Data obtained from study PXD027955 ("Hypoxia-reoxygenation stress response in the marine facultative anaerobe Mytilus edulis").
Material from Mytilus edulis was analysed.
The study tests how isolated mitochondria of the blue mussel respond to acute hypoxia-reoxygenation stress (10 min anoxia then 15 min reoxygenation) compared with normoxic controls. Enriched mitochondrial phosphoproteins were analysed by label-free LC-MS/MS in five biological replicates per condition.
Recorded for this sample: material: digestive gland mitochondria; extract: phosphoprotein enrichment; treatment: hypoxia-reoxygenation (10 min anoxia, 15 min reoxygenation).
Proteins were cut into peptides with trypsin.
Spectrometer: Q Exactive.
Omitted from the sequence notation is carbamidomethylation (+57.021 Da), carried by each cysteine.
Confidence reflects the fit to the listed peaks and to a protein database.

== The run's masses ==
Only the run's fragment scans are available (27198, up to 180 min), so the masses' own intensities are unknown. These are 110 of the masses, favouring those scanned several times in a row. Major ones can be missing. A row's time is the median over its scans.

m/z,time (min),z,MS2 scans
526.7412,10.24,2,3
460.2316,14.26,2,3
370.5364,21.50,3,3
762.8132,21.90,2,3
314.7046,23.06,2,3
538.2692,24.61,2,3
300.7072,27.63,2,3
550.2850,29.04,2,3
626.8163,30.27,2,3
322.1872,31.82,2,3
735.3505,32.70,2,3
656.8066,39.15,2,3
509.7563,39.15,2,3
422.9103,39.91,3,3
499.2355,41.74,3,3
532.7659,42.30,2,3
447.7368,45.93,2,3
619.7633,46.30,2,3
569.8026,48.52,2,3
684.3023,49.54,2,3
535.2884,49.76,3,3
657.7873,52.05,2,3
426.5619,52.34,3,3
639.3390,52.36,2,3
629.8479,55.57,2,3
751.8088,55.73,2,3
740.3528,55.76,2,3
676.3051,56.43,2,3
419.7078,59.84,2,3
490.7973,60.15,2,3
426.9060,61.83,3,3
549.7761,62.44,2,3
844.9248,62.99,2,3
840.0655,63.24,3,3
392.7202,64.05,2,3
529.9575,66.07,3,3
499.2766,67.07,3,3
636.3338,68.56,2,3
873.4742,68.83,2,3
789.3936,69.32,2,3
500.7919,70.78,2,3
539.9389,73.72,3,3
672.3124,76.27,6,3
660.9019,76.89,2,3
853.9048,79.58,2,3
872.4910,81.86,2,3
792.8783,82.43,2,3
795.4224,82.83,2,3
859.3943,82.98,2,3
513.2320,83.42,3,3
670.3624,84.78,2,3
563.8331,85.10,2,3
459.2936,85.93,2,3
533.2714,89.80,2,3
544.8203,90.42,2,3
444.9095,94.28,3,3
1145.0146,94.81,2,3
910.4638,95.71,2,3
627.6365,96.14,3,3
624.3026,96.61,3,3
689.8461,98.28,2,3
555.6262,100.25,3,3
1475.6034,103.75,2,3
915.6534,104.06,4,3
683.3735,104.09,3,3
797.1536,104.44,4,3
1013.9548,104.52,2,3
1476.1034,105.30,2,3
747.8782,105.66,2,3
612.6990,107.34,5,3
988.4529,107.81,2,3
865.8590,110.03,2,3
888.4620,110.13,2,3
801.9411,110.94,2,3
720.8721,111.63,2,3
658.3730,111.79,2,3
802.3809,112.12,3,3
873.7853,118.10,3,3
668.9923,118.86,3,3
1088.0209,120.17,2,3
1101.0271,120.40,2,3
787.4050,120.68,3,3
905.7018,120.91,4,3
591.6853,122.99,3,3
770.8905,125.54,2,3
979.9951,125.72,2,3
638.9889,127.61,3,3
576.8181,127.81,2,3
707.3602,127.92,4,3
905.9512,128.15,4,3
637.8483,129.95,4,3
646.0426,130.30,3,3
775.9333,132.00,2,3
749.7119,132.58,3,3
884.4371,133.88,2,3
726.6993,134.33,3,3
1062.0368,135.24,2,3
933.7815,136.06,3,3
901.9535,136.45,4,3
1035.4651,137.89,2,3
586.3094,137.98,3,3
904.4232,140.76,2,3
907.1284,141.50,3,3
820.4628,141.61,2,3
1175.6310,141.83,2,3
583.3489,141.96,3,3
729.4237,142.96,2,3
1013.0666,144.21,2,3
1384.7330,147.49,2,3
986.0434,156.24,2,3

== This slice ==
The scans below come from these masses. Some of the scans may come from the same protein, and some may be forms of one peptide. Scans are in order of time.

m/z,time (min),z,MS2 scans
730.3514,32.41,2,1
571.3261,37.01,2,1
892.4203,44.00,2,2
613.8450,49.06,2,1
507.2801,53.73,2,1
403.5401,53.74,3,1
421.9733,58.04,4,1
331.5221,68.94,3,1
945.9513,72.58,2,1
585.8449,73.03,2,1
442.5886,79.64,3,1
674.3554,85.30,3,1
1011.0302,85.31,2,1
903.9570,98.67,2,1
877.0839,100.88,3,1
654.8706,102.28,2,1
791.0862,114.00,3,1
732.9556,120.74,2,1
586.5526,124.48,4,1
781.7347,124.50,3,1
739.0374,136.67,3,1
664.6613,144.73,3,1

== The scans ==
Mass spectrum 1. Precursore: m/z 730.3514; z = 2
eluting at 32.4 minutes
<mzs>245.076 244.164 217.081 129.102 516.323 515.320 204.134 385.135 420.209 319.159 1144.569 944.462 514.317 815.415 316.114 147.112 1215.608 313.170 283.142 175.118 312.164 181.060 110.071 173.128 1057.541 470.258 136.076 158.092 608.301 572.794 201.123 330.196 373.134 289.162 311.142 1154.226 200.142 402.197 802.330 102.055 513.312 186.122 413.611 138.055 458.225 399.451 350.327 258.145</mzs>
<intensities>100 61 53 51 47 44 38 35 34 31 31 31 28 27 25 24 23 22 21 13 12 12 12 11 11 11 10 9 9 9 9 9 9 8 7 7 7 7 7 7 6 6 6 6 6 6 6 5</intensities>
Assigned peaks: imm E (102.055); y1-H2O (129.102); y1 (147.112); internal SL-CO (173.128); internal SL (201.123); a2 (217.081); y2 (244.164); b2 (245.076); b3 (316.114); internal ENE (373.134); b4-H2O (385.135); internal EEAK (458.225); y10^2+ (572.794); y11^2+ (608.301); y7 (815.415); y8 (944.462); y9 (1057.541); y10 (1144.569); y11 (1215.608)
Likeliest peptide: DEASLENEEAKPK
ID confidence: confident, 99%
Protein: Uncharacterized protein (MEDL_24099, A0A8S3RLA1)

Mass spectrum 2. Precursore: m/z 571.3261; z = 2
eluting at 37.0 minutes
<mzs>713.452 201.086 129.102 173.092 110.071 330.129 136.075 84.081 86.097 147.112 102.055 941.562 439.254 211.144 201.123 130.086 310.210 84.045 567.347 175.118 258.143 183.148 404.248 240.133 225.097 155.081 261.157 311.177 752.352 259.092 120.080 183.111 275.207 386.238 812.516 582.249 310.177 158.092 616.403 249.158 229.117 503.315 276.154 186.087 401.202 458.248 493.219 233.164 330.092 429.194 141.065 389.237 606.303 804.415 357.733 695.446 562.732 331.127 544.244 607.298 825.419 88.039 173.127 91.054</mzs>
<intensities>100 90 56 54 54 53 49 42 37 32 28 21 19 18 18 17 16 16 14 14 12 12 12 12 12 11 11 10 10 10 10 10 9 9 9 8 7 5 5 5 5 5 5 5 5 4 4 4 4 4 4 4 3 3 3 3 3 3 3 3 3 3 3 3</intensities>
Assigned peaks: imm E-H2O (84.045); imm K-NH3 (84.081); imm L/I (86.097); imm E (102.055); y1-H2O (129.102); y1-NH3 (130.086); y1 (147.112); a2 (173.092); internal PL-CO (183.148); b2 (201.086); internal EV-CO (201.123); internal PL (211.144); internal EV (229.117); internal EK-H2O (240.133); internal EK (258.143); internal EE (259.092); y2 (275.207); internal VPL (310.210); b3 (330.129); y3-H2O (386.238); a4 (401.202); y3 (404.248); b4 (429.194); internal EVPL (439.254); y4 (503.315); internal PLVEK (567.347); y5 (616.403); y6-H2O (695.446); y6 (713.452); y7 (812.516); y8 (941.562)
Likeliest peptide: AEEVPLVEKK
ID confidence: confident, 99%
Protein: Uncharacterized protein (MEDL_24099, A0A8S3RLA1)

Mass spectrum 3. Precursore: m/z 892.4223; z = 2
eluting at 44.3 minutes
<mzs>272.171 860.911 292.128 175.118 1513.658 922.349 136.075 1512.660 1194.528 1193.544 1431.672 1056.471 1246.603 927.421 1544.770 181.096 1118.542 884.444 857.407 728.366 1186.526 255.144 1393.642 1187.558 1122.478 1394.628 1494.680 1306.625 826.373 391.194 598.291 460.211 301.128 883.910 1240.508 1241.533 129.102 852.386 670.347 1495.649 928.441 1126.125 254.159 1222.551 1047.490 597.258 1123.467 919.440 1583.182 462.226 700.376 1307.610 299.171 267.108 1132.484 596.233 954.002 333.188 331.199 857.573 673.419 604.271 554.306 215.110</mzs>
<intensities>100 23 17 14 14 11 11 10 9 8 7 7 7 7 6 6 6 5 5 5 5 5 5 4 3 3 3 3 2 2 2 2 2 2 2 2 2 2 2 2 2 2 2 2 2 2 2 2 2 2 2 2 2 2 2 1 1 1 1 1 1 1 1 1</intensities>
Assigned peaks: none
Likeliest peptide: unidentified

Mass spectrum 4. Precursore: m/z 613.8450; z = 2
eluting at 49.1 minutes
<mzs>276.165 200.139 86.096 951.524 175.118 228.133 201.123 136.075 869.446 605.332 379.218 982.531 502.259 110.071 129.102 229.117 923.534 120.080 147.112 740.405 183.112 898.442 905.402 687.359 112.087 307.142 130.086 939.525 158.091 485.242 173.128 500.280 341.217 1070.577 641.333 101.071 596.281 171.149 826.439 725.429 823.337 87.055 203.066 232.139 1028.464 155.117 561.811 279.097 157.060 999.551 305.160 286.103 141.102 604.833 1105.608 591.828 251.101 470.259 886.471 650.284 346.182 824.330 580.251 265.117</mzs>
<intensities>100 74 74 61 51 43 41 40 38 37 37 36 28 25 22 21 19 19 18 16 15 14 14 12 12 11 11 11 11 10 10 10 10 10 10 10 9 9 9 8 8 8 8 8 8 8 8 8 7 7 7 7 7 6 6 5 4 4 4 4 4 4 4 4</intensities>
Assigned peaks: imm L/I (86.096); a1 (87.055); imm R-NH3 (112.087); y1-NH3 (158.091); y1 (175.118); a2 (200.139); internal EV-CO (201.123); b2 (228.133); internal EV (229.117); y2 (276.165); b3 (341.217); y6^2+ (379.218); b4 (470.259); y8^2+ (500.280); y4 (502.259); prec-H2O^2+ (604.833); prec-NH3^2+ (605.332); y5-NH3 (641.333); b6 (725.429); y6-NH3 (740.405); y7-NH3 (869.446); y7 (886.471); a8 (923.534); b8 (951.524); y8-NH3 (982.531); y8 (999.551)
Likeliest peptide: NLIEVRPETR
ID confidence: confident, 99%
Protein: Sulfide:quinone oxidoreductase, mitochondrial (MEDL_8867, A0A8S3QE95)

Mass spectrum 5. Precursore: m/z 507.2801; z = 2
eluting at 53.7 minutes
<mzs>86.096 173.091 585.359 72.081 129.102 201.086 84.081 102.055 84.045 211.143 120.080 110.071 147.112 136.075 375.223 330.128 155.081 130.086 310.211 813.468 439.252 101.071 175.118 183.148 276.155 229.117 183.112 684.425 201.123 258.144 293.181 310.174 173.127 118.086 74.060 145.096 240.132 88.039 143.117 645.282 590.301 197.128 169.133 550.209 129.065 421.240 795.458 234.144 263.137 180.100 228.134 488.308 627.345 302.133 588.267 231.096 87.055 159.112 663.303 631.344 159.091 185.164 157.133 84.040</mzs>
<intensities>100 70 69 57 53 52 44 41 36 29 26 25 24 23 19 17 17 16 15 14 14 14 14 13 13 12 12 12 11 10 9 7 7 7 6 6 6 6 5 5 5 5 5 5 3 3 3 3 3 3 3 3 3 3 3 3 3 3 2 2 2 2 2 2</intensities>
Against scan 2, this peptide measures about 128.09 Da lighter. Recurring here: scan 2's b2, b3 and y1. Moved by the same mass: scan 2's y3 to 276.155 (y2 here), y4 to 375.223 (y3 here), y5 to 488.308 (y4 here), y6 to 585.359 (y5 here), y7 to 684.425 (y6 here).
Assigned peaks: imm V (72.081); imm E-H2O (84.045); imm K-NH3 (84.081); imm L/I (86.096); imm E (102.055); y1-H2O (129.102); y1-NH3 (130.086); y1 (147.112); internal VP-CO (169.133); a2 (173.091); internal PL-CO (183.148); internal VP (197.128); b2 (201.086); internal EV-CO (201.123); internal PL (211.143); internal EV (229.117); y2-H2O (258.144); y2 (276.155); y5^2+ (293.181); a3 (302.133); internal VPL (310.211); b3 (330.128); y3 (375.223); internal EVPL (439.252); y4 (488.308); y5 (585.359); y6 (684.425); y7-H2O (795.458); y7 (813.468)
Likeliest peptide: AEEVPLVEK
ID confidence: confident, 99%
Protein: Uncharacterized protein (MEDL_24099, A0A8S3RLA1)

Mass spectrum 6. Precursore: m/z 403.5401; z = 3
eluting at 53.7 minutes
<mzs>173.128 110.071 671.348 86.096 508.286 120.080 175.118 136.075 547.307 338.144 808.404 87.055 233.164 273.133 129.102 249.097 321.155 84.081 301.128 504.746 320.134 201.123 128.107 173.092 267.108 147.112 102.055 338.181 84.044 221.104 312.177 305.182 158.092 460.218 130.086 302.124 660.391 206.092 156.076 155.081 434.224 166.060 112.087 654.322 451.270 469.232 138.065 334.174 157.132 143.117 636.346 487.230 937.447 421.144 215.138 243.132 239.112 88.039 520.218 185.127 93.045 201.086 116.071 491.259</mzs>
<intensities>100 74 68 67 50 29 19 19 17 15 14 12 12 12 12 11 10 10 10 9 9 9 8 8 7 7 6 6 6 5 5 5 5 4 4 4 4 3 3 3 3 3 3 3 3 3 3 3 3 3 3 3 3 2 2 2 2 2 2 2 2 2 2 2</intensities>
Assigned peaks: imm E-H2O (84.044); imm L/I (86.096); imm E (102.055); imm H (110.071); imm R-NH3 (112.087); imm Y (136.075); internal LA-CO (157.132); y1-NH3 (158.092); internal AE-CO (173.092); a2 (173.128); y1 (175.118); internal LA (185.127); internal AE (201.086); b2 (201.123); internal EH-CO (239.112); internal EH-H2O (249.097); internal EH (267.108); internal HY-CO (273.133); internal HY (301.128); internal AEH-H2O (320.134); y2-NH3 (321.155); internal YGI (334.174); internal AEH (338.144); y2 (338.181); y7-H2O^2+ (460.218); y7^2+ (469.232); y4-NH3 (491.259); y8^2+ (504.746); y4 (508.286); y5-NH3 (654.322); y5 (671.348); y6 (808.404); y7 (937.447)
Likeliest peptide: SLAEHYGIYR
ID confidence: confident, 99%
Protein: Large ribosomal subunit protein mL38 (MEDL_59263, A0A8S3UYT4)

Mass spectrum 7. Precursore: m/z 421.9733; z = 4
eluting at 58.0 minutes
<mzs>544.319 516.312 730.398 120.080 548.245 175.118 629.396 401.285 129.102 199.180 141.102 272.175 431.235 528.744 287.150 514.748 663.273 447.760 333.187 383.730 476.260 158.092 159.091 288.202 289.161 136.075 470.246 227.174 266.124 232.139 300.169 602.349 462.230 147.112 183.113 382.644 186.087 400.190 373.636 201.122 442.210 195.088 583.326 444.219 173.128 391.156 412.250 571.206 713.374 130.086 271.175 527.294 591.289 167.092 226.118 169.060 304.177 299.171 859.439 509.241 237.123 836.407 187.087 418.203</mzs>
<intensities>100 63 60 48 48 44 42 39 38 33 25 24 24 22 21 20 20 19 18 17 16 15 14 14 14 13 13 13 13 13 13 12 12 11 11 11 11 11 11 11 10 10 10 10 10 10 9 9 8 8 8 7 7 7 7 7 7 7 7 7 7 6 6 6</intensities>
Assigned peaks: imm F (120.080); y1-NH3 (158.092); y1 (175.118); internal AGH (266.124); y2-NH3 (271.175); b2-NH3 (287.150); y2 (288.202); b2 (304.177); y6^2+ (383.730); y3 (401.285); y8^2+ (447.760); y4 (516.312); b9^2+ (528.744); b4 (548.245); y5 (629.396); b5 (663.273)
Likeliest peptide: FREDDKAGHLDLLR
ID confidence: confident, 99%
Protein: Uncharacterized protein (MEDL_5652, A0A8S3Q6Q1)

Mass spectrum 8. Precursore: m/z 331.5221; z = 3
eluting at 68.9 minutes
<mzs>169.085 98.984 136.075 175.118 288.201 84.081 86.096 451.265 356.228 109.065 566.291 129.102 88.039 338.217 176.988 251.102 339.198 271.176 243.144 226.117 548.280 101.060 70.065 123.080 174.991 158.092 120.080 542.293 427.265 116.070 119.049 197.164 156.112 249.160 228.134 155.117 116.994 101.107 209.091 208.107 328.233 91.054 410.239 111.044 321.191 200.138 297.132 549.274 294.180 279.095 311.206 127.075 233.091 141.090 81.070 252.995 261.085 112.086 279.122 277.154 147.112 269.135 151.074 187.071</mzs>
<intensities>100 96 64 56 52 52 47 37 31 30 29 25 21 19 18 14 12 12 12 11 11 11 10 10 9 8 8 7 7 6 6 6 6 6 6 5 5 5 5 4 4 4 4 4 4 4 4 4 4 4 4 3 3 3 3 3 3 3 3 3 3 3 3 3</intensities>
Assigned peaks: imm K-NH3 (84.081); imm L/I (86.096); imm D (88.039); a1 (101.107); imm R-NH3 (112.086); imm Y (136.075); y1-NH3 (158.092); y1 (175.118); internal AD (187.071); internal NL-CO (200.138); b2-NH3 (226.117); internal NL (228.134); b2 (243.144); internal YL-CO (249.160); internal DY-CO (251.102); y2-NH3 (271.176); internal YL (277.154); internal DY (279.095); y2 (288.201); a3 (328.233); b3-H2O (338.217); b3-NH3 (339.198); b3 (356.228); b4-NH3 (410.239); b4 (427.265); y3 (451.265); b5 (542.293); y4-H2O (548.280); y4 (566.291)
Likeliest peptide: KNLADYLR
ID confidence: confident, 99%
Protein: Proteasome subunit beta (MEDL_53670, A0A8S3UC60)

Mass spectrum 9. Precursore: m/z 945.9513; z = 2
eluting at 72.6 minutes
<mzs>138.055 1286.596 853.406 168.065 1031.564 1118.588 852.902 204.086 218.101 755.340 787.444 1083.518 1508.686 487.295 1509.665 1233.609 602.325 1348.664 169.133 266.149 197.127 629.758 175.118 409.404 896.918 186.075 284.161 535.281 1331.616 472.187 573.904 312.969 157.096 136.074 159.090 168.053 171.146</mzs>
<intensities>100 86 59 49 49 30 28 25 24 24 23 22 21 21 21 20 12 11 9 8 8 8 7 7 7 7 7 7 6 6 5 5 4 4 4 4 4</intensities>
Assigned peaks: y1 (175.118); b3-H2O (266.149); b3 (284.161); internal PVCD (472.187); y4 (487.295); y5 (602.325); y7 (787.444); y15^2+ (852.902); y9 (1031.564); y10 (1118.588); y11 (1233.609); y12-NH3 (1331.616); y12 (1348.664); y13 (1508.686)
Likeliest peptide: VSPVCDDSPFGKDIQAR
ID confidence: confident, 99%
Protein: Uncharacterized protein (MEDL_24099, A0A8S3RLA1)

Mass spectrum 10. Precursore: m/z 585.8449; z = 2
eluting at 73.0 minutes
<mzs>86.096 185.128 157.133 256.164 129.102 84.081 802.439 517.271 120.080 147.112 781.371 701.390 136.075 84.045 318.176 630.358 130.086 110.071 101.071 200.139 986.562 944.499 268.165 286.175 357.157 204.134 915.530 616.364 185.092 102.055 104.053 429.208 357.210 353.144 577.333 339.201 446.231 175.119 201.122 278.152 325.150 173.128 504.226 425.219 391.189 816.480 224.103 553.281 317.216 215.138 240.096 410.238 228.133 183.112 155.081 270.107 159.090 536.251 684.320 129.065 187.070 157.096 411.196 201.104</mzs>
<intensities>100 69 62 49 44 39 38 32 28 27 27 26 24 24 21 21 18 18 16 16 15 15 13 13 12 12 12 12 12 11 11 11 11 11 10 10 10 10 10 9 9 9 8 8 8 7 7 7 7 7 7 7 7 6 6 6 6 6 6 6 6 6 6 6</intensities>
Assigned peaks: imm Q-NH3 (84.045); imm K-NH3 (84.081); imm L/I (86.096); imm Q (101.071); y1-H2O (129.102); y1-NH3 (130.086); y1 (147.112); a2 (157.133); b2 (185.128); y2 (204.134); internal LT (215.138); b3 (256.164); internal ALT-H2O (268.165); internal ALT (286.175); y3 (318.176); internal ALTA (357.210); y4-NH3 (429.208); y4 (446.231); y5 (517.271); prec-NH3^2+ (577.333); y6 (630.358); y7 (701.390); y8 (802.439); y9 (915.530); y10 (986.562)
Likeliest peptide: ALALTALAQNGK
ID confidence: confident, 99%
Protein: SNX8 (MEDL_64588, A0A8S3VHE9)

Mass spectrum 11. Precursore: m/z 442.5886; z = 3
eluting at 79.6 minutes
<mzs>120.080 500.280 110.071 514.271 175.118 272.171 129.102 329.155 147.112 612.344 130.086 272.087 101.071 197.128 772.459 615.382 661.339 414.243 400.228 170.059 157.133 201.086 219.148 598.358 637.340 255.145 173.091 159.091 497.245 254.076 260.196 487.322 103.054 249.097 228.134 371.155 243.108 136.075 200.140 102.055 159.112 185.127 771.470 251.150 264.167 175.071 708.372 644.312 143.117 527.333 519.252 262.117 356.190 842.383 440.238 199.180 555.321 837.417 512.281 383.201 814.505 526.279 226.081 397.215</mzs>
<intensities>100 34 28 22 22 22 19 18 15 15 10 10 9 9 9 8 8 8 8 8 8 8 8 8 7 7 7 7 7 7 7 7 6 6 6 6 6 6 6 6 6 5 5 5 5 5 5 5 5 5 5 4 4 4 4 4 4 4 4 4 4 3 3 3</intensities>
Assigned peaks: imm Q (101.071); imm H (110.071); imm F (120.080); y1-H2O (129.102); y1-NH3 (130.086); y1 (147.112); a2 (219.148); y2 (260.196); y4 (487.322); y7 (814.505)
Likeliest peptide: FVQHLVDNIIK
ID confidence: fairly confident, 90%
Protein: SLC35A1_2_3 (MEDL_67318, A0A8S3VPP1)

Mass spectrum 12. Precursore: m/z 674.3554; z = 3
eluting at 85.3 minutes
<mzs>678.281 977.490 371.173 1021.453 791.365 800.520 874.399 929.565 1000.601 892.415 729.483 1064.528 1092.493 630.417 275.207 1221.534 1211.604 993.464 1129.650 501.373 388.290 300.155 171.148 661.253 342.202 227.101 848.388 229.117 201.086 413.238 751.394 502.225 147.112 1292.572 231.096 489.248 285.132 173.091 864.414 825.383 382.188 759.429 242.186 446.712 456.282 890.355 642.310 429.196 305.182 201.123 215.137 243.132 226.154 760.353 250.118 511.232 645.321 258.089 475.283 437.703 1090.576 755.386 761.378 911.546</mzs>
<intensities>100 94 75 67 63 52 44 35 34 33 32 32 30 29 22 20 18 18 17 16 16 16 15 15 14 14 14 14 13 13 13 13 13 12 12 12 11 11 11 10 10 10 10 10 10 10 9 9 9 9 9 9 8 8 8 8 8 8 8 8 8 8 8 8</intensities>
Assigned peaks: y1 (147.112); internal EA-CO (173.091); internal EA (201.086); internal DI-CO (201.123); internal IT (215.137); internal DI (229.117); internal TE (231.096); internal LK (242.186); internal EL (243.132); a2 (250.118); y2 (275.207); internal EAV (300.155); internal VEL (342.202); y3 (388.290); internal AVEL (413.238); internal EAVE (429.196); b7-H2O^2+ (437.703); b7^2+ (446.712); y8-H2O^2+ (456.282); y4 (501.373); b8-H2O^2+ (502.225); b8^2+ (511.232); y5 (630.417); b5-NH3 (661.253); b5 (678.281); y6 (729.483); b6 (791.365); y7 (800.520); a7 (864.414); b7-H2O (874.399); b7 (892.415); y8-H2O (911.546); y8 (929.565); a8 (993.464); y9 (1000.601); b8 (1021.453); b9 (1092.493); y10 (1129.650); b10 (1221.534); b11 (1292.572)
Likeliest peptide: NYREDITEAEAVELLKK
ID confidence: confident, 99%
Protein: Proteasome subunit beta (MEDL_53670, A0A8S3UC60)

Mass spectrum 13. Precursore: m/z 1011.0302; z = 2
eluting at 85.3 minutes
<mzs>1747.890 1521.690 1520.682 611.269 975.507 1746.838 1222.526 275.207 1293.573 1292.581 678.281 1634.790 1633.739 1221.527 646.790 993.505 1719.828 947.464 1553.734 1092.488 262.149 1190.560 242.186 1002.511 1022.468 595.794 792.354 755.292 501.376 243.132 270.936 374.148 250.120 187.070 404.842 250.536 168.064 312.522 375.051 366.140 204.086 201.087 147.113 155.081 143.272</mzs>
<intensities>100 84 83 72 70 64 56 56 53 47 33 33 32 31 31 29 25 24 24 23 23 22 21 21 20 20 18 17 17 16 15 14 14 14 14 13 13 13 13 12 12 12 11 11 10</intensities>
Same neutral mass as scan 12, at another charge and at about the same time. Shared peaks include scan 12's b5, b9, b10, b11, y1, y2 and y4.
Assigned peaks: y1 (147.113); a2 (250.120); y2 (275.207); y4 (501.376); b10^2+ (611.269); b11^2+ (646.790); b5 (678.281); prec-NH3^2+ (1002.511); b9 (1092.488); b10 (1221.527); b11 (1292.581); b11 13C (1293.573); b13 (1520.682); b13 13C (1521.690); b14 (1633.739); b15 (1746.838)
Likeliest peptide: NYREDITEAEAVELLKK
ID confidence: confident, 99%
Protein: Proteasome subunit beta (MEDL_53670, A0A8S3UC60)

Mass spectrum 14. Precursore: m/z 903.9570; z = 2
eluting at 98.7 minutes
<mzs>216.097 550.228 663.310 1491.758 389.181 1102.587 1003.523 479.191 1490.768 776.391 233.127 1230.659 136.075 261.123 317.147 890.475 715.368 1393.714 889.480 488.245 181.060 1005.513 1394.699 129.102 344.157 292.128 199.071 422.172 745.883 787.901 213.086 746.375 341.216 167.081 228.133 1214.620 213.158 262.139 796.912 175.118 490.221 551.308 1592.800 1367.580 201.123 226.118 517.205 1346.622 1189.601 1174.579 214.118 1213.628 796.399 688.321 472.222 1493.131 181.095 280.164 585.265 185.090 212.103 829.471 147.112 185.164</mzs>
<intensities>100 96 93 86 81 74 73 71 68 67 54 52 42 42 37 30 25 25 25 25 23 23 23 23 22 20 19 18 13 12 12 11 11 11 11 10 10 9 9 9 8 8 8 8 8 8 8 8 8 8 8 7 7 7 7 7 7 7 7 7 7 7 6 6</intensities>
Assigned peaks: y1-H2O (129.102); imm Y (136.075); y1 (147.112); b2-NH3 (199.071); internal VN (214.118); b2 (216.097); internal QV (228.133); internal PY-CO (233.127); internal PY (261.123); y2 (262.139); internal YQ (292.128); b3 (317.147); internal NLL (341.216); internal PYQ (389.181); y3 (422.172); y4 (479.191); y5 (550.228); y6 (663.310); y13^2+ (745.883); y7 (776.391); y14-NH3^2+ (787.901); y14^2+ (796.399); y8 (889.480); y9 (1003.523); y10 (1102.587); y11-NH3 (1213.628); y11 (1230.659); y12 (1393.714); y13 (1490.768)
Likeliest peptide: SQTPYQVNLLLAGCDK
ID confidence: confident, 99%
Protein: Proteasome subunit beta (MEDL_53670, A0A8S3UC60)

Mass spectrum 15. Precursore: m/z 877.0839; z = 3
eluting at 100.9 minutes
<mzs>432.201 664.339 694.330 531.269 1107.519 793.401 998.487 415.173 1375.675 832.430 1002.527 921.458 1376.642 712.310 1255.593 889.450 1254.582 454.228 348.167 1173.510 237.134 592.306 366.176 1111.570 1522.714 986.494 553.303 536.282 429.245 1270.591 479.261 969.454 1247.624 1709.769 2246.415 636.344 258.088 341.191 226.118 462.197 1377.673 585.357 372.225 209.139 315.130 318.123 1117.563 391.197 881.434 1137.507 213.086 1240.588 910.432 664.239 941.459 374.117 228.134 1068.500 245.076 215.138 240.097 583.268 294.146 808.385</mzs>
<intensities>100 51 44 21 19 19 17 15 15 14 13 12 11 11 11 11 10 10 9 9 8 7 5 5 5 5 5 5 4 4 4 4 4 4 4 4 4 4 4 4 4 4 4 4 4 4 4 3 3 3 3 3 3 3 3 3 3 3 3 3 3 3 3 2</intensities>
Assigned peaks: a2 (209.139); internal QP (226.118); internal QV (228.134); b2 (237.134); internal DE (245.076); internal PC (258.088); internal GEQ (315.130); y2-NH3 (318.123); b3-H2O (348.167); b3 (366.176); internal DEE (374.117); internal QVY (391.197); y3-NH3 (415.173); y3 (432.201); internal PAGLD (454.228); internal FGEQ (462.197); b4 (479.261); y4 (531.269); b5 (536.282); internal PAGLDE (583.268); a6 (636.344); b6 (664.339); y5 (694.330); y6 (793.401); b8 (832.430); b9 (889.450); y7 (921.458); b10 (1002.527); y9 (1107.519); b11 (1117.563); y10 (1254.582); y10 13C (1255.593); b14 (1522.714)
Likeliest peptide: HVEIGQPAGLDEEFGEQVYVPCR
ID confidence: confident, 99%
Protein: Uncharacterized protein (MEDL_5652, A0A8S3Q6Q1)

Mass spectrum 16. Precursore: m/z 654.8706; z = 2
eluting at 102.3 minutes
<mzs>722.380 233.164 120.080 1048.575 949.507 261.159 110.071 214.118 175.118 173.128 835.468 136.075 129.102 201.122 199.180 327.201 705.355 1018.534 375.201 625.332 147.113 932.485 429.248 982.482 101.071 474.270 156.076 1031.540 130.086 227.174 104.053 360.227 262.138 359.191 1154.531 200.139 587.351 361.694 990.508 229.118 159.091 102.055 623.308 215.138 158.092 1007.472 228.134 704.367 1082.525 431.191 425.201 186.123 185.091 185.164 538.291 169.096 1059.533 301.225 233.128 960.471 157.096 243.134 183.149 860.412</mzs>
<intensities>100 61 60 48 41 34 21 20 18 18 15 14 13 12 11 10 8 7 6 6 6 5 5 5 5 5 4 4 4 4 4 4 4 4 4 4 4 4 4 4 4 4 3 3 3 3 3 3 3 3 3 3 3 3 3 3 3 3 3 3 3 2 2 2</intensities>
Assigned peaks: imm F (120.080); imm Y (136.075); internal PS-CO (157.096); y1-NH3 (158.092); internal TV-CO (173.128); y1 (175.118); internal PS (185.091); internal VN-CO (186.123); internal NL-CO (200.139); internal TV (201.122); internal VN (214.118); internal NL (228.134); a2 (233.164); b2 (261.159); internal IVN (327.201); b3 (360.227); y6^2+ (361.694); b4 (474.270); y4 (538.291); b5 (587.351); y5 (625.332); y6-H2O (704.367); y6-NH3 (705.355); y6 (722.380); y7 (835.468); y8-NH3 (932.485); y8 (949.507); y9-NH3 (1031.540); y9 (1048.575)
Likeliest peptide: FIVNLPSYTVR
ID confidence: confident, 99%
Protein: Proteasome subunit beta (MEDL_53670, A0A8S3UC60)

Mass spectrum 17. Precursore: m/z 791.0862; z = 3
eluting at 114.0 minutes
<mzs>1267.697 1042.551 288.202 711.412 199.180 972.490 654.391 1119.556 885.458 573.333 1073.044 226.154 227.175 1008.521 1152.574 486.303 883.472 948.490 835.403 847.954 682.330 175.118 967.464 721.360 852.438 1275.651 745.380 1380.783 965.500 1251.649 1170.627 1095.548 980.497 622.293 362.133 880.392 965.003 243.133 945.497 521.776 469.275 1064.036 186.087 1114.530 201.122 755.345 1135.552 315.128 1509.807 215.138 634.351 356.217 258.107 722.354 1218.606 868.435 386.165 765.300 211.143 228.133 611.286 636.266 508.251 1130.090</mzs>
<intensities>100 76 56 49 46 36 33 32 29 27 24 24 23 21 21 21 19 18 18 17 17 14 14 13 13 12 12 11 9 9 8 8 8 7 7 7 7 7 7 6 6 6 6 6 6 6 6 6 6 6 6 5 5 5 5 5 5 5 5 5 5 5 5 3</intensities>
Assigned peaks: y1 (175.118); internal GQ (186.087); a2 (199.180); internal SL (201.122); internal LP (211.143); internal LE-CO (215.138); internal PK (226.154); b2 (227.175); internal LE (243.133); internal QE (258.107); y2 (288.202); internal GQE (315.128); b3 (356.217); internal AGQE (386.165); y10^2+ (521.776); y5 (573.333); y12^2+ (634.351); y7 (745.380); y16^2+ (847.954); y17^2+ (883.472); y9 (945.497); y18^2+ (965.003); y18^2+ 13C (965.500); y19^2+ (1008.521); y10 (1042.551); y20-H2O^2+ (1064.036); y20^2+ (1073.044); y12 (1267.697); y13 (1380.783)
Likeliest peptide: LLESYAGQELPKPSLGDLGDLR
ID confidence: confident, 99%
Protein: SNX8 (MEDL_64588, A0A8S3VHE9)

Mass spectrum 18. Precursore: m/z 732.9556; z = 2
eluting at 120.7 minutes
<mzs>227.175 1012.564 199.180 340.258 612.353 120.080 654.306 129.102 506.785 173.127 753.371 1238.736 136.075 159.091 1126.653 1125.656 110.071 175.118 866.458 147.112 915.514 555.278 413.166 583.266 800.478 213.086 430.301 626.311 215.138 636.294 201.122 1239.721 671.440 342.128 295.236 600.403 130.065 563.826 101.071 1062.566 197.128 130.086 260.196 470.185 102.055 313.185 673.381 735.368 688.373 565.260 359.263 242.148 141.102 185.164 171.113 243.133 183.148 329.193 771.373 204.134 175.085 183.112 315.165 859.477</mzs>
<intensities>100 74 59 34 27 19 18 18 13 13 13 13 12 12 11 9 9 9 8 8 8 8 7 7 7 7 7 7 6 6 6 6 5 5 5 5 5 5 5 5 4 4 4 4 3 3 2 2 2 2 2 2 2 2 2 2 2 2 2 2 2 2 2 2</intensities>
Assigned peaks: imm E (102.055); y1-H2O (129.102); y1-NH3 (130.086); y1 (147.112); internal GL (171.113); a2 (199.180); internal PD (213.086); b2 (227.175); internal AGL (242.148); y2 (260.196); internal AGLA (313.185); b3 (340.258); internal PDE (342.128); y3 (359.263); internal PDEA (413.166); y4 (430.301); internal PDEAG (470.185); y10^2+ (506.785); internal PDEAGL (583.266); y6 (600.403); y7 (671.440); y8 (800.478); y9 (915.514); y10 (1012.564); y11 (1125.656); y11 13C (1126.653); y12 (1238.736)
Likeliest peptide: IIIIPDEAGLAVLK
ID confidence: confident, 99%
Protein: Uncharacterized protein (MEDL_5652, A0A8S3Q6Q1)

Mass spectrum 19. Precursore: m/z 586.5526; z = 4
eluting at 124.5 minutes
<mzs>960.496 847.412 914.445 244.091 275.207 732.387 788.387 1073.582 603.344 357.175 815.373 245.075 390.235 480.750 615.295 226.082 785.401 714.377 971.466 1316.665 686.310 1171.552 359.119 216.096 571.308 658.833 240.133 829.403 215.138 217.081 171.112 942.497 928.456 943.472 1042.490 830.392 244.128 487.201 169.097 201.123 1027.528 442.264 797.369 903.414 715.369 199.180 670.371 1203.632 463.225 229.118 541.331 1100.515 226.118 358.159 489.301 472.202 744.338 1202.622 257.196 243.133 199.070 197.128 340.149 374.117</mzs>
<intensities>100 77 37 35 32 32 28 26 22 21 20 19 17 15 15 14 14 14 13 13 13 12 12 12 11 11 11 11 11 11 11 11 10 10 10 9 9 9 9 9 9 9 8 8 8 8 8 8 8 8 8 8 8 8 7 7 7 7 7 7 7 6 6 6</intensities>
Assigned peaks: b2 (171.112); internal LD-CO (201.123); internal IE-CO (215.138); internal NE-CO (216.096); internal ED-CO (217.081); internal NE-H2O (226.082); internal LD (229.118); internal IE (243.133); internal NE (244.091); internal DK (244.128); internal ED (245.075); y2-H2O (257.196); y2 (275.207); internal IED-H2O (340.149); internal EIN (357.175); internal IED (358.159); internal DEN (359.119); internal EDE (374.117); y3 (390.235); internal AEKI (442.264); internal DEIN (472.202); y8^2+ (480.750); internal IEDE (487.201); y4 (489.301); b5 (541.331); y5 (603.344); y11^2+ (658.833); b6 (670.371); y6-H2O (714.377); y6 (732.387); b7 (785.401); y7-H2O (829.403); y7-NH3 (830.392); y7 (847.412); b8 (914.445); y8-NH3 (943.472); y8 (960.496); b9 (1027.528); y9 (1073.582); y10 (1202.622); y10 13C (1203.632); y11 (1316.665)
Likeliest peptide: VAEKIEDEINEILDENVDKK
ID confidence: confident, 99%
Protein: Uncharacterized protein (MEDL_24099, A0A8S3RLA1)

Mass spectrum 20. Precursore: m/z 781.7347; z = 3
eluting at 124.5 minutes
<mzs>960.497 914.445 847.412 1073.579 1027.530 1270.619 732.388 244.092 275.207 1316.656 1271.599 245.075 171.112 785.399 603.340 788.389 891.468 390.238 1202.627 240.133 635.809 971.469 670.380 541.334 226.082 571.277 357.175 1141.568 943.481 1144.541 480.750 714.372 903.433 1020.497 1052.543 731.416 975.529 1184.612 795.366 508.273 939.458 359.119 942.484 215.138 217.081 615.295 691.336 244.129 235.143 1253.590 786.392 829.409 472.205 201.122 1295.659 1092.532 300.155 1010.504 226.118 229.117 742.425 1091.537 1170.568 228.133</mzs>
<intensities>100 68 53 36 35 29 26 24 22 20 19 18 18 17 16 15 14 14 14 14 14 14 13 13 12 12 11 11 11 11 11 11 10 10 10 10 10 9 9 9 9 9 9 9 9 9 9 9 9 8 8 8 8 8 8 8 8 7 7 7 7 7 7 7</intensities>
The same neutral mass as scan 19, in a different charge state and at about the same time. The peaks in common include scan 19's y5, y6, y7, y8, y8^2+, y9, y10 and y11.
Assigned peaks: b2 (171.112); internal LD-CO (201.122); internal ED-CO (217.081); internal NE-H2O (226.082); internal IN (228.133); internal LD (229.117); internal NE (244.092); internal DK (244.129); internal ED (245.075); y2 (275.207); b3 (300.155); internal EIN (357.175); internal DEN (359.119); y3 (390.238); internal DEIN (472.205); y8^2+ (480.750); b5 (541.334); y5 (603.340); b11^2+ (635.809); b6 (670.380); y6-H2O (714.372); y6 (732.388); b7 (785.399); y7-H2O (829.409); y7 (847.412); b8 (914.445); y8-H2O (942.484); y8-NH3 (943.481); y8 (960.497); b9-NH3 (1010.504); b9 (1027.530); y9 (1073.579); b10 (1141.568); y10-H2O (1184.612); y10 (1202.627); b11-NH3 (1253.590); b11 (1270.619); y11 (1316.656)
Likeliest peptide: VAEKIEDEINEILDENVDKK
ID confidence: confident, 99%
Protein: Uncharacterized protein (MEDL_24099, A0A8S3RLA1)

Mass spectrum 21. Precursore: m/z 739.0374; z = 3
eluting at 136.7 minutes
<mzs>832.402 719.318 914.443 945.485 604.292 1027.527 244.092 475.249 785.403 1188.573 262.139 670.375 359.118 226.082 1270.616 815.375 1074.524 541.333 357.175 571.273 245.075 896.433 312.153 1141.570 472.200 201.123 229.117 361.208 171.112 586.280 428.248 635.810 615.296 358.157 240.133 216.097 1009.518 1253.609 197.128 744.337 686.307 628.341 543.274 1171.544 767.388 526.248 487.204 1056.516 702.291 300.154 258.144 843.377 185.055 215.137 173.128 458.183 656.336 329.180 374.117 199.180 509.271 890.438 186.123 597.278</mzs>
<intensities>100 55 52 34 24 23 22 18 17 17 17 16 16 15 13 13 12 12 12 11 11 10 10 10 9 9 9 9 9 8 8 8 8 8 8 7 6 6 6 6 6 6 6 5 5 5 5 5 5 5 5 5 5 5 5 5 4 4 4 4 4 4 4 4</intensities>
Compared with scan 19, the neutral mass is about 128.09 Da lighter. Shared peaks include scan 19's b2, b5, b6, b7, b8 and b9. Shifted by that mass: scan 19's y3 to 262.139 (y2 here), y4 to 361.208 (y3 here), y5 to 475.249 (y4 here), y6 to 604.292 (y5 here), y7 to 719.318 (y6 here).
Assigned peaks: b2 (171.112); internal LD-CO (201.123); internal NE-CO (216.097); internal NE-H2O (226.082); internal LD (229.117); internal EK-H2O (240.133); internal NE (244.092); internal ED (245.075); internal EK (258.144); y2 (262.139); b3 (300.154); internal AEK (329.180); internal EIN (357.175); internal IED (358.157); internal DEN (359.118); y3 (361.208); internal EDE (374.117); b4 (428.248); internal DENV (458.183); internal DEIN (472.200); y4 (475.249); internal IEDE (487.204); b5 (541.333); y5-H2O (586.280); y5 (604.292); b11^2+ (635.810); b6 (670.375); y6-NH3 (702.291); y6 (719.318); b7-H2O (767.388); b7 (785.403); y7-NH3 (815.375); y7 (832.402); b8-H2O (896.433); b8 (914.443); y8 (945.485); b9-H2O (1009.518); b9 (1027.527); y9-H2O (1056.516); y9 (1074.524); b10 (1141.570); y10-NH3 (1171.544); y10 (1188.573); b11 (1270.616)
Likeliest peptide: VAEKIEDEINEILDENVDK
ID confidence: confident, 99%
Protein: Uncharacterized protein (MEDL_24099, A0A8S3RLA1)

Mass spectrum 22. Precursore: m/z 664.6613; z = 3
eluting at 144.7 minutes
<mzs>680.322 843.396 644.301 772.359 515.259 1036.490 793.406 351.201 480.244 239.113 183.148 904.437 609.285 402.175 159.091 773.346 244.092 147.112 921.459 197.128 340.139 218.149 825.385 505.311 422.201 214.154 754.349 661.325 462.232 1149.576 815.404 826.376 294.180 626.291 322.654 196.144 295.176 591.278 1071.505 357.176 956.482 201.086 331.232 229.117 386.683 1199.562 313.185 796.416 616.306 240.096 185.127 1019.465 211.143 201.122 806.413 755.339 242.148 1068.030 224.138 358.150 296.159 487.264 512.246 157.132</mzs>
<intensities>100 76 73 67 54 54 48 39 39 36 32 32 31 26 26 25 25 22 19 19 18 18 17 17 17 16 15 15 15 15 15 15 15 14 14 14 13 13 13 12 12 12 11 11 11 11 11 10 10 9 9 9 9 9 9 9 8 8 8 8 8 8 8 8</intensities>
Assigned peaks: y1 (147.112); internal AL-CO (157.132); internal AL (185.127); internal AE (201.086); internal LD-CO (201.122); internal QL-CO (214.154); internal LD (229.117); b2 (239.113); internal QL (242.148); internal DQ (244.092); y2 (294.180); internal QAL (313.185); b5^2+ (322.654); y3 (351.201); internal LDQ (357.176); b6^2+ (386.683); b3 (402.175); b7^2+ (422.201); y4-H2O (462.232); y4 (480.244); a4 (487.264); b4 (515.259); y5-H2O (591.278); y5 (609.285); a5 (616.306); b5-H2O (626.291); b5 (644.301); y6 (680.322); b6-H2O (754.349); b6-NH3 (755.339); b6 (772.359); y7 (793.406); a7 (815.404); b7-H2O (825.385); b7-NH3 (826.376); b7 (843.396); y8-NH3 (904.437); y8 (921.459); b8 (956.482); y9-NH3 (1019.465); y9 (1036.490); b9 (1071.505); y10 (1149.576); b10 (1199.562)
Likeliest peptide: HTYLEQALDQLAEEGFK
ID confidence: confident, 99%
Protein: KCTD8_12_16 (MEDL_44680, A0A8S3TDT5)

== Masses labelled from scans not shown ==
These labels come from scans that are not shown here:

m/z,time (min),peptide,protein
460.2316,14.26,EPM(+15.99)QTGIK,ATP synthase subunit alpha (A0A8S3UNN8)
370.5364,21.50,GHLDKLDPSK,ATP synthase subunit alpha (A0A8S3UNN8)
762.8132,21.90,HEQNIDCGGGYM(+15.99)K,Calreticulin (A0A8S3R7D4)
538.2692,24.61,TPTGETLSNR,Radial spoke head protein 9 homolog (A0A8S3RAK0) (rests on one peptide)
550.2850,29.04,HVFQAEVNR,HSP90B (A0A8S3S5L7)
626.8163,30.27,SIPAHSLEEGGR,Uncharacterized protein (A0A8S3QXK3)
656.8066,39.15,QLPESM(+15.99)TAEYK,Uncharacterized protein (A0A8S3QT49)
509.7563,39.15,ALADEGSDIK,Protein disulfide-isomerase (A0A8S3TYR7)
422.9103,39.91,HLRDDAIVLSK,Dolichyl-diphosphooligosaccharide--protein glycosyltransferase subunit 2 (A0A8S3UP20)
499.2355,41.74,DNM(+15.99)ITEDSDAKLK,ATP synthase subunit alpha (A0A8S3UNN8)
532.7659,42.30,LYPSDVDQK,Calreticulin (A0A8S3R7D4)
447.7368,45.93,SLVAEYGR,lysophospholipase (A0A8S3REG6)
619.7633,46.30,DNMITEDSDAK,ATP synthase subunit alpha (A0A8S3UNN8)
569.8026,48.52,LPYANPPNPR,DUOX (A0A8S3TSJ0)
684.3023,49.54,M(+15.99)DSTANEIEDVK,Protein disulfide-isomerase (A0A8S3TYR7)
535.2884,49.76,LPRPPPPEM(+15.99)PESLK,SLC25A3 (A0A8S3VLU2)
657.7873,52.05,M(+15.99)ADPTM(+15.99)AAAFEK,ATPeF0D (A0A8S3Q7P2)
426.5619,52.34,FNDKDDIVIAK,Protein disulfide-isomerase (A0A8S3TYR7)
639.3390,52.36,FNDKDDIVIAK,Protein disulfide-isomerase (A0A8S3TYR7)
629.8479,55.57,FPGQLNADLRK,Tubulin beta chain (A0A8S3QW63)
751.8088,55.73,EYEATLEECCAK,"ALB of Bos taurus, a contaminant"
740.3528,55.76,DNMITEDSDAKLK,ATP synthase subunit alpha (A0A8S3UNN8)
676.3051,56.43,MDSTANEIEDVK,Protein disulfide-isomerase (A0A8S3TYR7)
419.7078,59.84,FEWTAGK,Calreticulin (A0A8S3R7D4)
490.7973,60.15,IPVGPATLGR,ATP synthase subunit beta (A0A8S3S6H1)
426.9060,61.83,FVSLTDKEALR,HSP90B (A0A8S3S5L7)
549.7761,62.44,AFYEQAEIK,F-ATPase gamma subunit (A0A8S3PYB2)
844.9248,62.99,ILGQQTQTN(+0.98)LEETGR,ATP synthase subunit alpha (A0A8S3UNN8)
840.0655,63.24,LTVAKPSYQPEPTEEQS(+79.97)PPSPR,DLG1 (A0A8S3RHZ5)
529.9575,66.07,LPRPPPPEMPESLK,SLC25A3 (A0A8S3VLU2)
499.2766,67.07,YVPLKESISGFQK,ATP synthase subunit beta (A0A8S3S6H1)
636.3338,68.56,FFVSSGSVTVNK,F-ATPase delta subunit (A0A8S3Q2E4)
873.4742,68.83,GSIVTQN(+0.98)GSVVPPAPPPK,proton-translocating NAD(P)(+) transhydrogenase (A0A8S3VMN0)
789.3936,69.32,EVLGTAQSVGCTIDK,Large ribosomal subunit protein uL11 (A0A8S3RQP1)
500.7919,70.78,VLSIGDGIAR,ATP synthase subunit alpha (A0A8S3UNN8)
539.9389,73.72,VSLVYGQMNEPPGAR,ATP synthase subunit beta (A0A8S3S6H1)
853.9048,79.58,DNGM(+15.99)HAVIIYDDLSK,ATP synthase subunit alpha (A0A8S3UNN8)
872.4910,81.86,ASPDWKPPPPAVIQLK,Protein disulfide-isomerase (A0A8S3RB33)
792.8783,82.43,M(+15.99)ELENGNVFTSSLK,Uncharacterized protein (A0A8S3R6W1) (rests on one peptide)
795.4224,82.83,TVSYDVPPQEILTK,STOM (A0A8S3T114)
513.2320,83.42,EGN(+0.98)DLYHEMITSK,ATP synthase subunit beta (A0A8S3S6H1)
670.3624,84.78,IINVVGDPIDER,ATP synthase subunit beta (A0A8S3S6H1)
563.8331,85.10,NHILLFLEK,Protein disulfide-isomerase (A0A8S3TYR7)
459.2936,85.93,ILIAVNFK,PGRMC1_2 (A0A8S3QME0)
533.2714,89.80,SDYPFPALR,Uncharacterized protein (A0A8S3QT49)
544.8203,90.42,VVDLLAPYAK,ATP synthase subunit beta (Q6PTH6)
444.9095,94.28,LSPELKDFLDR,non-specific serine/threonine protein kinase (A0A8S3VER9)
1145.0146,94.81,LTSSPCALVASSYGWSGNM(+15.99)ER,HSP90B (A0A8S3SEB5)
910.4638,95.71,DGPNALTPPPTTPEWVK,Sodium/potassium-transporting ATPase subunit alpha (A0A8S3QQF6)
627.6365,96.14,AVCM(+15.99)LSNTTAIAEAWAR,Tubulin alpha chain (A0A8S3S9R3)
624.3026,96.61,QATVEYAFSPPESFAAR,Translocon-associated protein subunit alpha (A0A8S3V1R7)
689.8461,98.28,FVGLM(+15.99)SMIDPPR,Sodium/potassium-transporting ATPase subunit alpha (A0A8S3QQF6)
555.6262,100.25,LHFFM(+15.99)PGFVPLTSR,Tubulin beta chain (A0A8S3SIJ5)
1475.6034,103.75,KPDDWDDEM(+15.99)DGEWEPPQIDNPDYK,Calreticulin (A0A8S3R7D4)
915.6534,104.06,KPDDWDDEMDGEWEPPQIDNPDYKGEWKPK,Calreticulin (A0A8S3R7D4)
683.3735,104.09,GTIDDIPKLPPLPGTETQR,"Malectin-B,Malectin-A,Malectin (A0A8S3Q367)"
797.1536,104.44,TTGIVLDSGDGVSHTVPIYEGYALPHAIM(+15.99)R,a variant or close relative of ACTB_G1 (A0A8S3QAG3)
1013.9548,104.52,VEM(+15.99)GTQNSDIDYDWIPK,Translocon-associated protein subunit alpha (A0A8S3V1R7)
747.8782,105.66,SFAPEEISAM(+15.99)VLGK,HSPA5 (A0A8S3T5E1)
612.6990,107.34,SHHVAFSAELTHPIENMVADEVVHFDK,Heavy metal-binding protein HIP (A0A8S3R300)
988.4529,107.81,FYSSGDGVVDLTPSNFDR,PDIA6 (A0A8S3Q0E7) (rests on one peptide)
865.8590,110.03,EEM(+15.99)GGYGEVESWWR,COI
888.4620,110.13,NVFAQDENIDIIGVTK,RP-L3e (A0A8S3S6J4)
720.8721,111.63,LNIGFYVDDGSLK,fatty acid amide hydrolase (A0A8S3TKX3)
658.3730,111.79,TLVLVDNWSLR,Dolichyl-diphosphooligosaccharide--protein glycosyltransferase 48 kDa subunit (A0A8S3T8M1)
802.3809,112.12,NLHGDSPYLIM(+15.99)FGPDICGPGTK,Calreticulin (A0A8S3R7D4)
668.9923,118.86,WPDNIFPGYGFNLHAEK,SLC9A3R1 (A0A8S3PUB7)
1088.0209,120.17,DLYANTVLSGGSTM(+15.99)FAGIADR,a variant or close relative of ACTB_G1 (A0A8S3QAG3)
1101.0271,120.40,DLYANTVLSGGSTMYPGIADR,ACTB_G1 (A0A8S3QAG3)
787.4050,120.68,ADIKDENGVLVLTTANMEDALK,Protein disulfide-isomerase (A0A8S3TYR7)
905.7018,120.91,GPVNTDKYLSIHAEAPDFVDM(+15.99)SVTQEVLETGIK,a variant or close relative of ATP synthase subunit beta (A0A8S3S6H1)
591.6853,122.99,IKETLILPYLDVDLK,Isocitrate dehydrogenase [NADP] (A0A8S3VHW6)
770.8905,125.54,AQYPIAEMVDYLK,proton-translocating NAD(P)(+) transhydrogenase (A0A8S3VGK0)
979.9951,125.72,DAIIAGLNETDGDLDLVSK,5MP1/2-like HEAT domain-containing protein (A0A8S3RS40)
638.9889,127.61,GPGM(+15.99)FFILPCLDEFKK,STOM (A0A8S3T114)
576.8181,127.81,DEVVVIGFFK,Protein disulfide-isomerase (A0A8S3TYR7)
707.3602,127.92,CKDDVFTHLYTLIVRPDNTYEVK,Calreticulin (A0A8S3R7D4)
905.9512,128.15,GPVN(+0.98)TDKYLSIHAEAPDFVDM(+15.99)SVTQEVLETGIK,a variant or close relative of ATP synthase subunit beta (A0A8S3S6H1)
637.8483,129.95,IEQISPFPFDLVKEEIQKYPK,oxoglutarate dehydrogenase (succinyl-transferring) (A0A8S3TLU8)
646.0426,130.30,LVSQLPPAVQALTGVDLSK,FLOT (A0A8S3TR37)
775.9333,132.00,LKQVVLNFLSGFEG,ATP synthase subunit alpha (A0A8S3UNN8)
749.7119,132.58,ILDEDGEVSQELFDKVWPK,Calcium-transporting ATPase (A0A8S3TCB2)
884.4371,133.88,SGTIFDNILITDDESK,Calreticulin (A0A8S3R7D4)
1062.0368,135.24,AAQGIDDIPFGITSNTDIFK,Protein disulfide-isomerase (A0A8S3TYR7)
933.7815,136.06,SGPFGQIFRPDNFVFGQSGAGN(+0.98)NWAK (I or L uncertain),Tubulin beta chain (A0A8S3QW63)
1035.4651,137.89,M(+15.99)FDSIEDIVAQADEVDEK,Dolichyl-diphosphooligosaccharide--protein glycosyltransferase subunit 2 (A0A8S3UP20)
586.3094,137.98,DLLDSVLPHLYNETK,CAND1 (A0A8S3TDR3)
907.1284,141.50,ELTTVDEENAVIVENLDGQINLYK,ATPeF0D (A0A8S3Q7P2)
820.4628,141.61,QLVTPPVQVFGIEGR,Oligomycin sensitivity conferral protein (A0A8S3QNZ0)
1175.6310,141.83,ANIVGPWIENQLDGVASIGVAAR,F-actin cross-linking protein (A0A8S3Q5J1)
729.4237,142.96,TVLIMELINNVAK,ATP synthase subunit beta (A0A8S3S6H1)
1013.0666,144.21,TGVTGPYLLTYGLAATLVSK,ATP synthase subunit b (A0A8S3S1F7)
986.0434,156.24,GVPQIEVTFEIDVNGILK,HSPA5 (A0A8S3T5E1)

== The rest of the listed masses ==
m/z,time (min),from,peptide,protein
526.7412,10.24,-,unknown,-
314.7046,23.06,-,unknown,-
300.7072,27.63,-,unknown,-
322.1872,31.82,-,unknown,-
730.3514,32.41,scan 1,DEASLENEEAKPK,Uncharacterized protein (A0A8S3RLA1)
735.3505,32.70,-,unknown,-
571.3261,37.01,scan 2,AEEVPLVEKK,Uncharacterized protein (A0A8S3RLA1)
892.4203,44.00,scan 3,unknown,-
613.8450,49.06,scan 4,NLIEVRPETR,"Sulfide:quinone oxidoreductase, mitochondrial (A0A8S3QE95)"
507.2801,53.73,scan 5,AEEVPLVEK,Uncharacterized protein (A0A8S3RLA1)
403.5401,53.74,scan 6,SLAEHYGIYR,Large ribosomal subunit protein mL38 (A0A8S3UYT4)
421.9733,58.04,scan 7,FREDDKAGHLDLLR,Uncharacterized protein (A0A8S3Q6Q1)
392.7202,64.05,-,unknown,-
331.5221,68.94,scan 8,KNLADYLR,Proteasome subunit beta (A0A8S3UC60)
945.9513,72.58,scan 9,VSPVCDDSPFGKDIQAR,Uncharacterized protein (A0A8S3RLA1)
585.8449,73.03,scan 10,ALALTALAQNGK,SNX8 (A0A8S3VHE9)
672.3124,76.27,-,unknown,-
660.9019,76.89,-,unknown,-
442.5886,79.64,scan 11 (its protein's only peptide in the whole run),FVQHLVDNIIK,SLC35A1_2_3 (A0A8S3VPP1) (rests on one peptide)
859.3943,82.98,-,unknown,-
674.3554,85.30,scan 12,NYREDITEAEAVELLKK,Proteasome subunit beta (A0A8S3UC60)
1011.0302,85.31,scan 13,NYREDITEAEAVELLKK,Proteasome subunit beta (A0A8S3UC60)
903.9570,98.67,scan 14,SQTPYQVNLLLAGCDK,Proteasome subunit beta (A0A8S3UC60)
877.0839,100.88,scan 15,HVEIGQPAGLDEEFGEQVYVPCR,Uncharacterized protein (A0A8S3Q6Q1)
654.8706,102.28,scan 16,FIVNLPSYTVR,Proteasome subunit beta (A0A8S3UC60)
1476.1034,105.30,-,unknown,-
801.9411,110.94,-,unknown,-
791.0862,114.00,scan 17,LLESYAGQELPKPSLGDLGDLR,SNX8 (A0A8S3VHE9)
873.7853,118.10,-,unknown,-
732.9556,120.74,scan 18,IIIIPDEAGLAVLK,Uncharacterized protein (A0A8S3Q6Q1)
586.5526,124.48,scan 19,VAEKIEDEINEILDENVDKK,Uncharacterized protein (A0A8S3RLA1)
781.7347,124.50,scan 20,VAEKIEDEINEILDENVDKK,Uncharacterized protein (A0A8S3RLA1)
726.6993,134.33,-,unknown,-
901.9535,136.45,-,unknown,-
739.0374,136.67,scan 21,VAEKIEDEINEILDENVDK,Uncharacterized protein (A0A8S3RLA1)
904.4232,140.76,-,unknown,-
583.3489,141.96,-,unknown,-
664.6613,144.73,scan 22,HTYLEQALDQLAEEGFK,KCTD8_12_16 (A0A8S3TDT5)
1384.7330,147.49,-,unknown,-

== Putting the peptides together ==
- Scans 1, 2, 5, 9, 19, 20 and 21: 6 peptides of Uncharacterized protein (MEDL_24099, A0A8S3RLA1). These scans cover residues 473-489, 589-601, 617-626 and 635-654 of its 721 residues.
- Scans 7, 15 and 18: 3 peptides of Uncharacterized protein (MEDL_5652, A0A8S3Q6Q1). These scans cover residues 340-353, 469-482 and 537-559 of its 638 residues.
- Scans 8, 12, 13, 14 and 16: 4 peptides of Proteasome subunit beta (MEDL_53670, A0A8S3UC60). These scans cover residues 86-109, 146-162 and 171-181 of its 201 residues.
- Scans 10 and 17: 2 peptides of SNX8 (MEDL_64588, A0A8S3VHE9). These scans cover residues 72-83 and 89-110 of its 171 residues.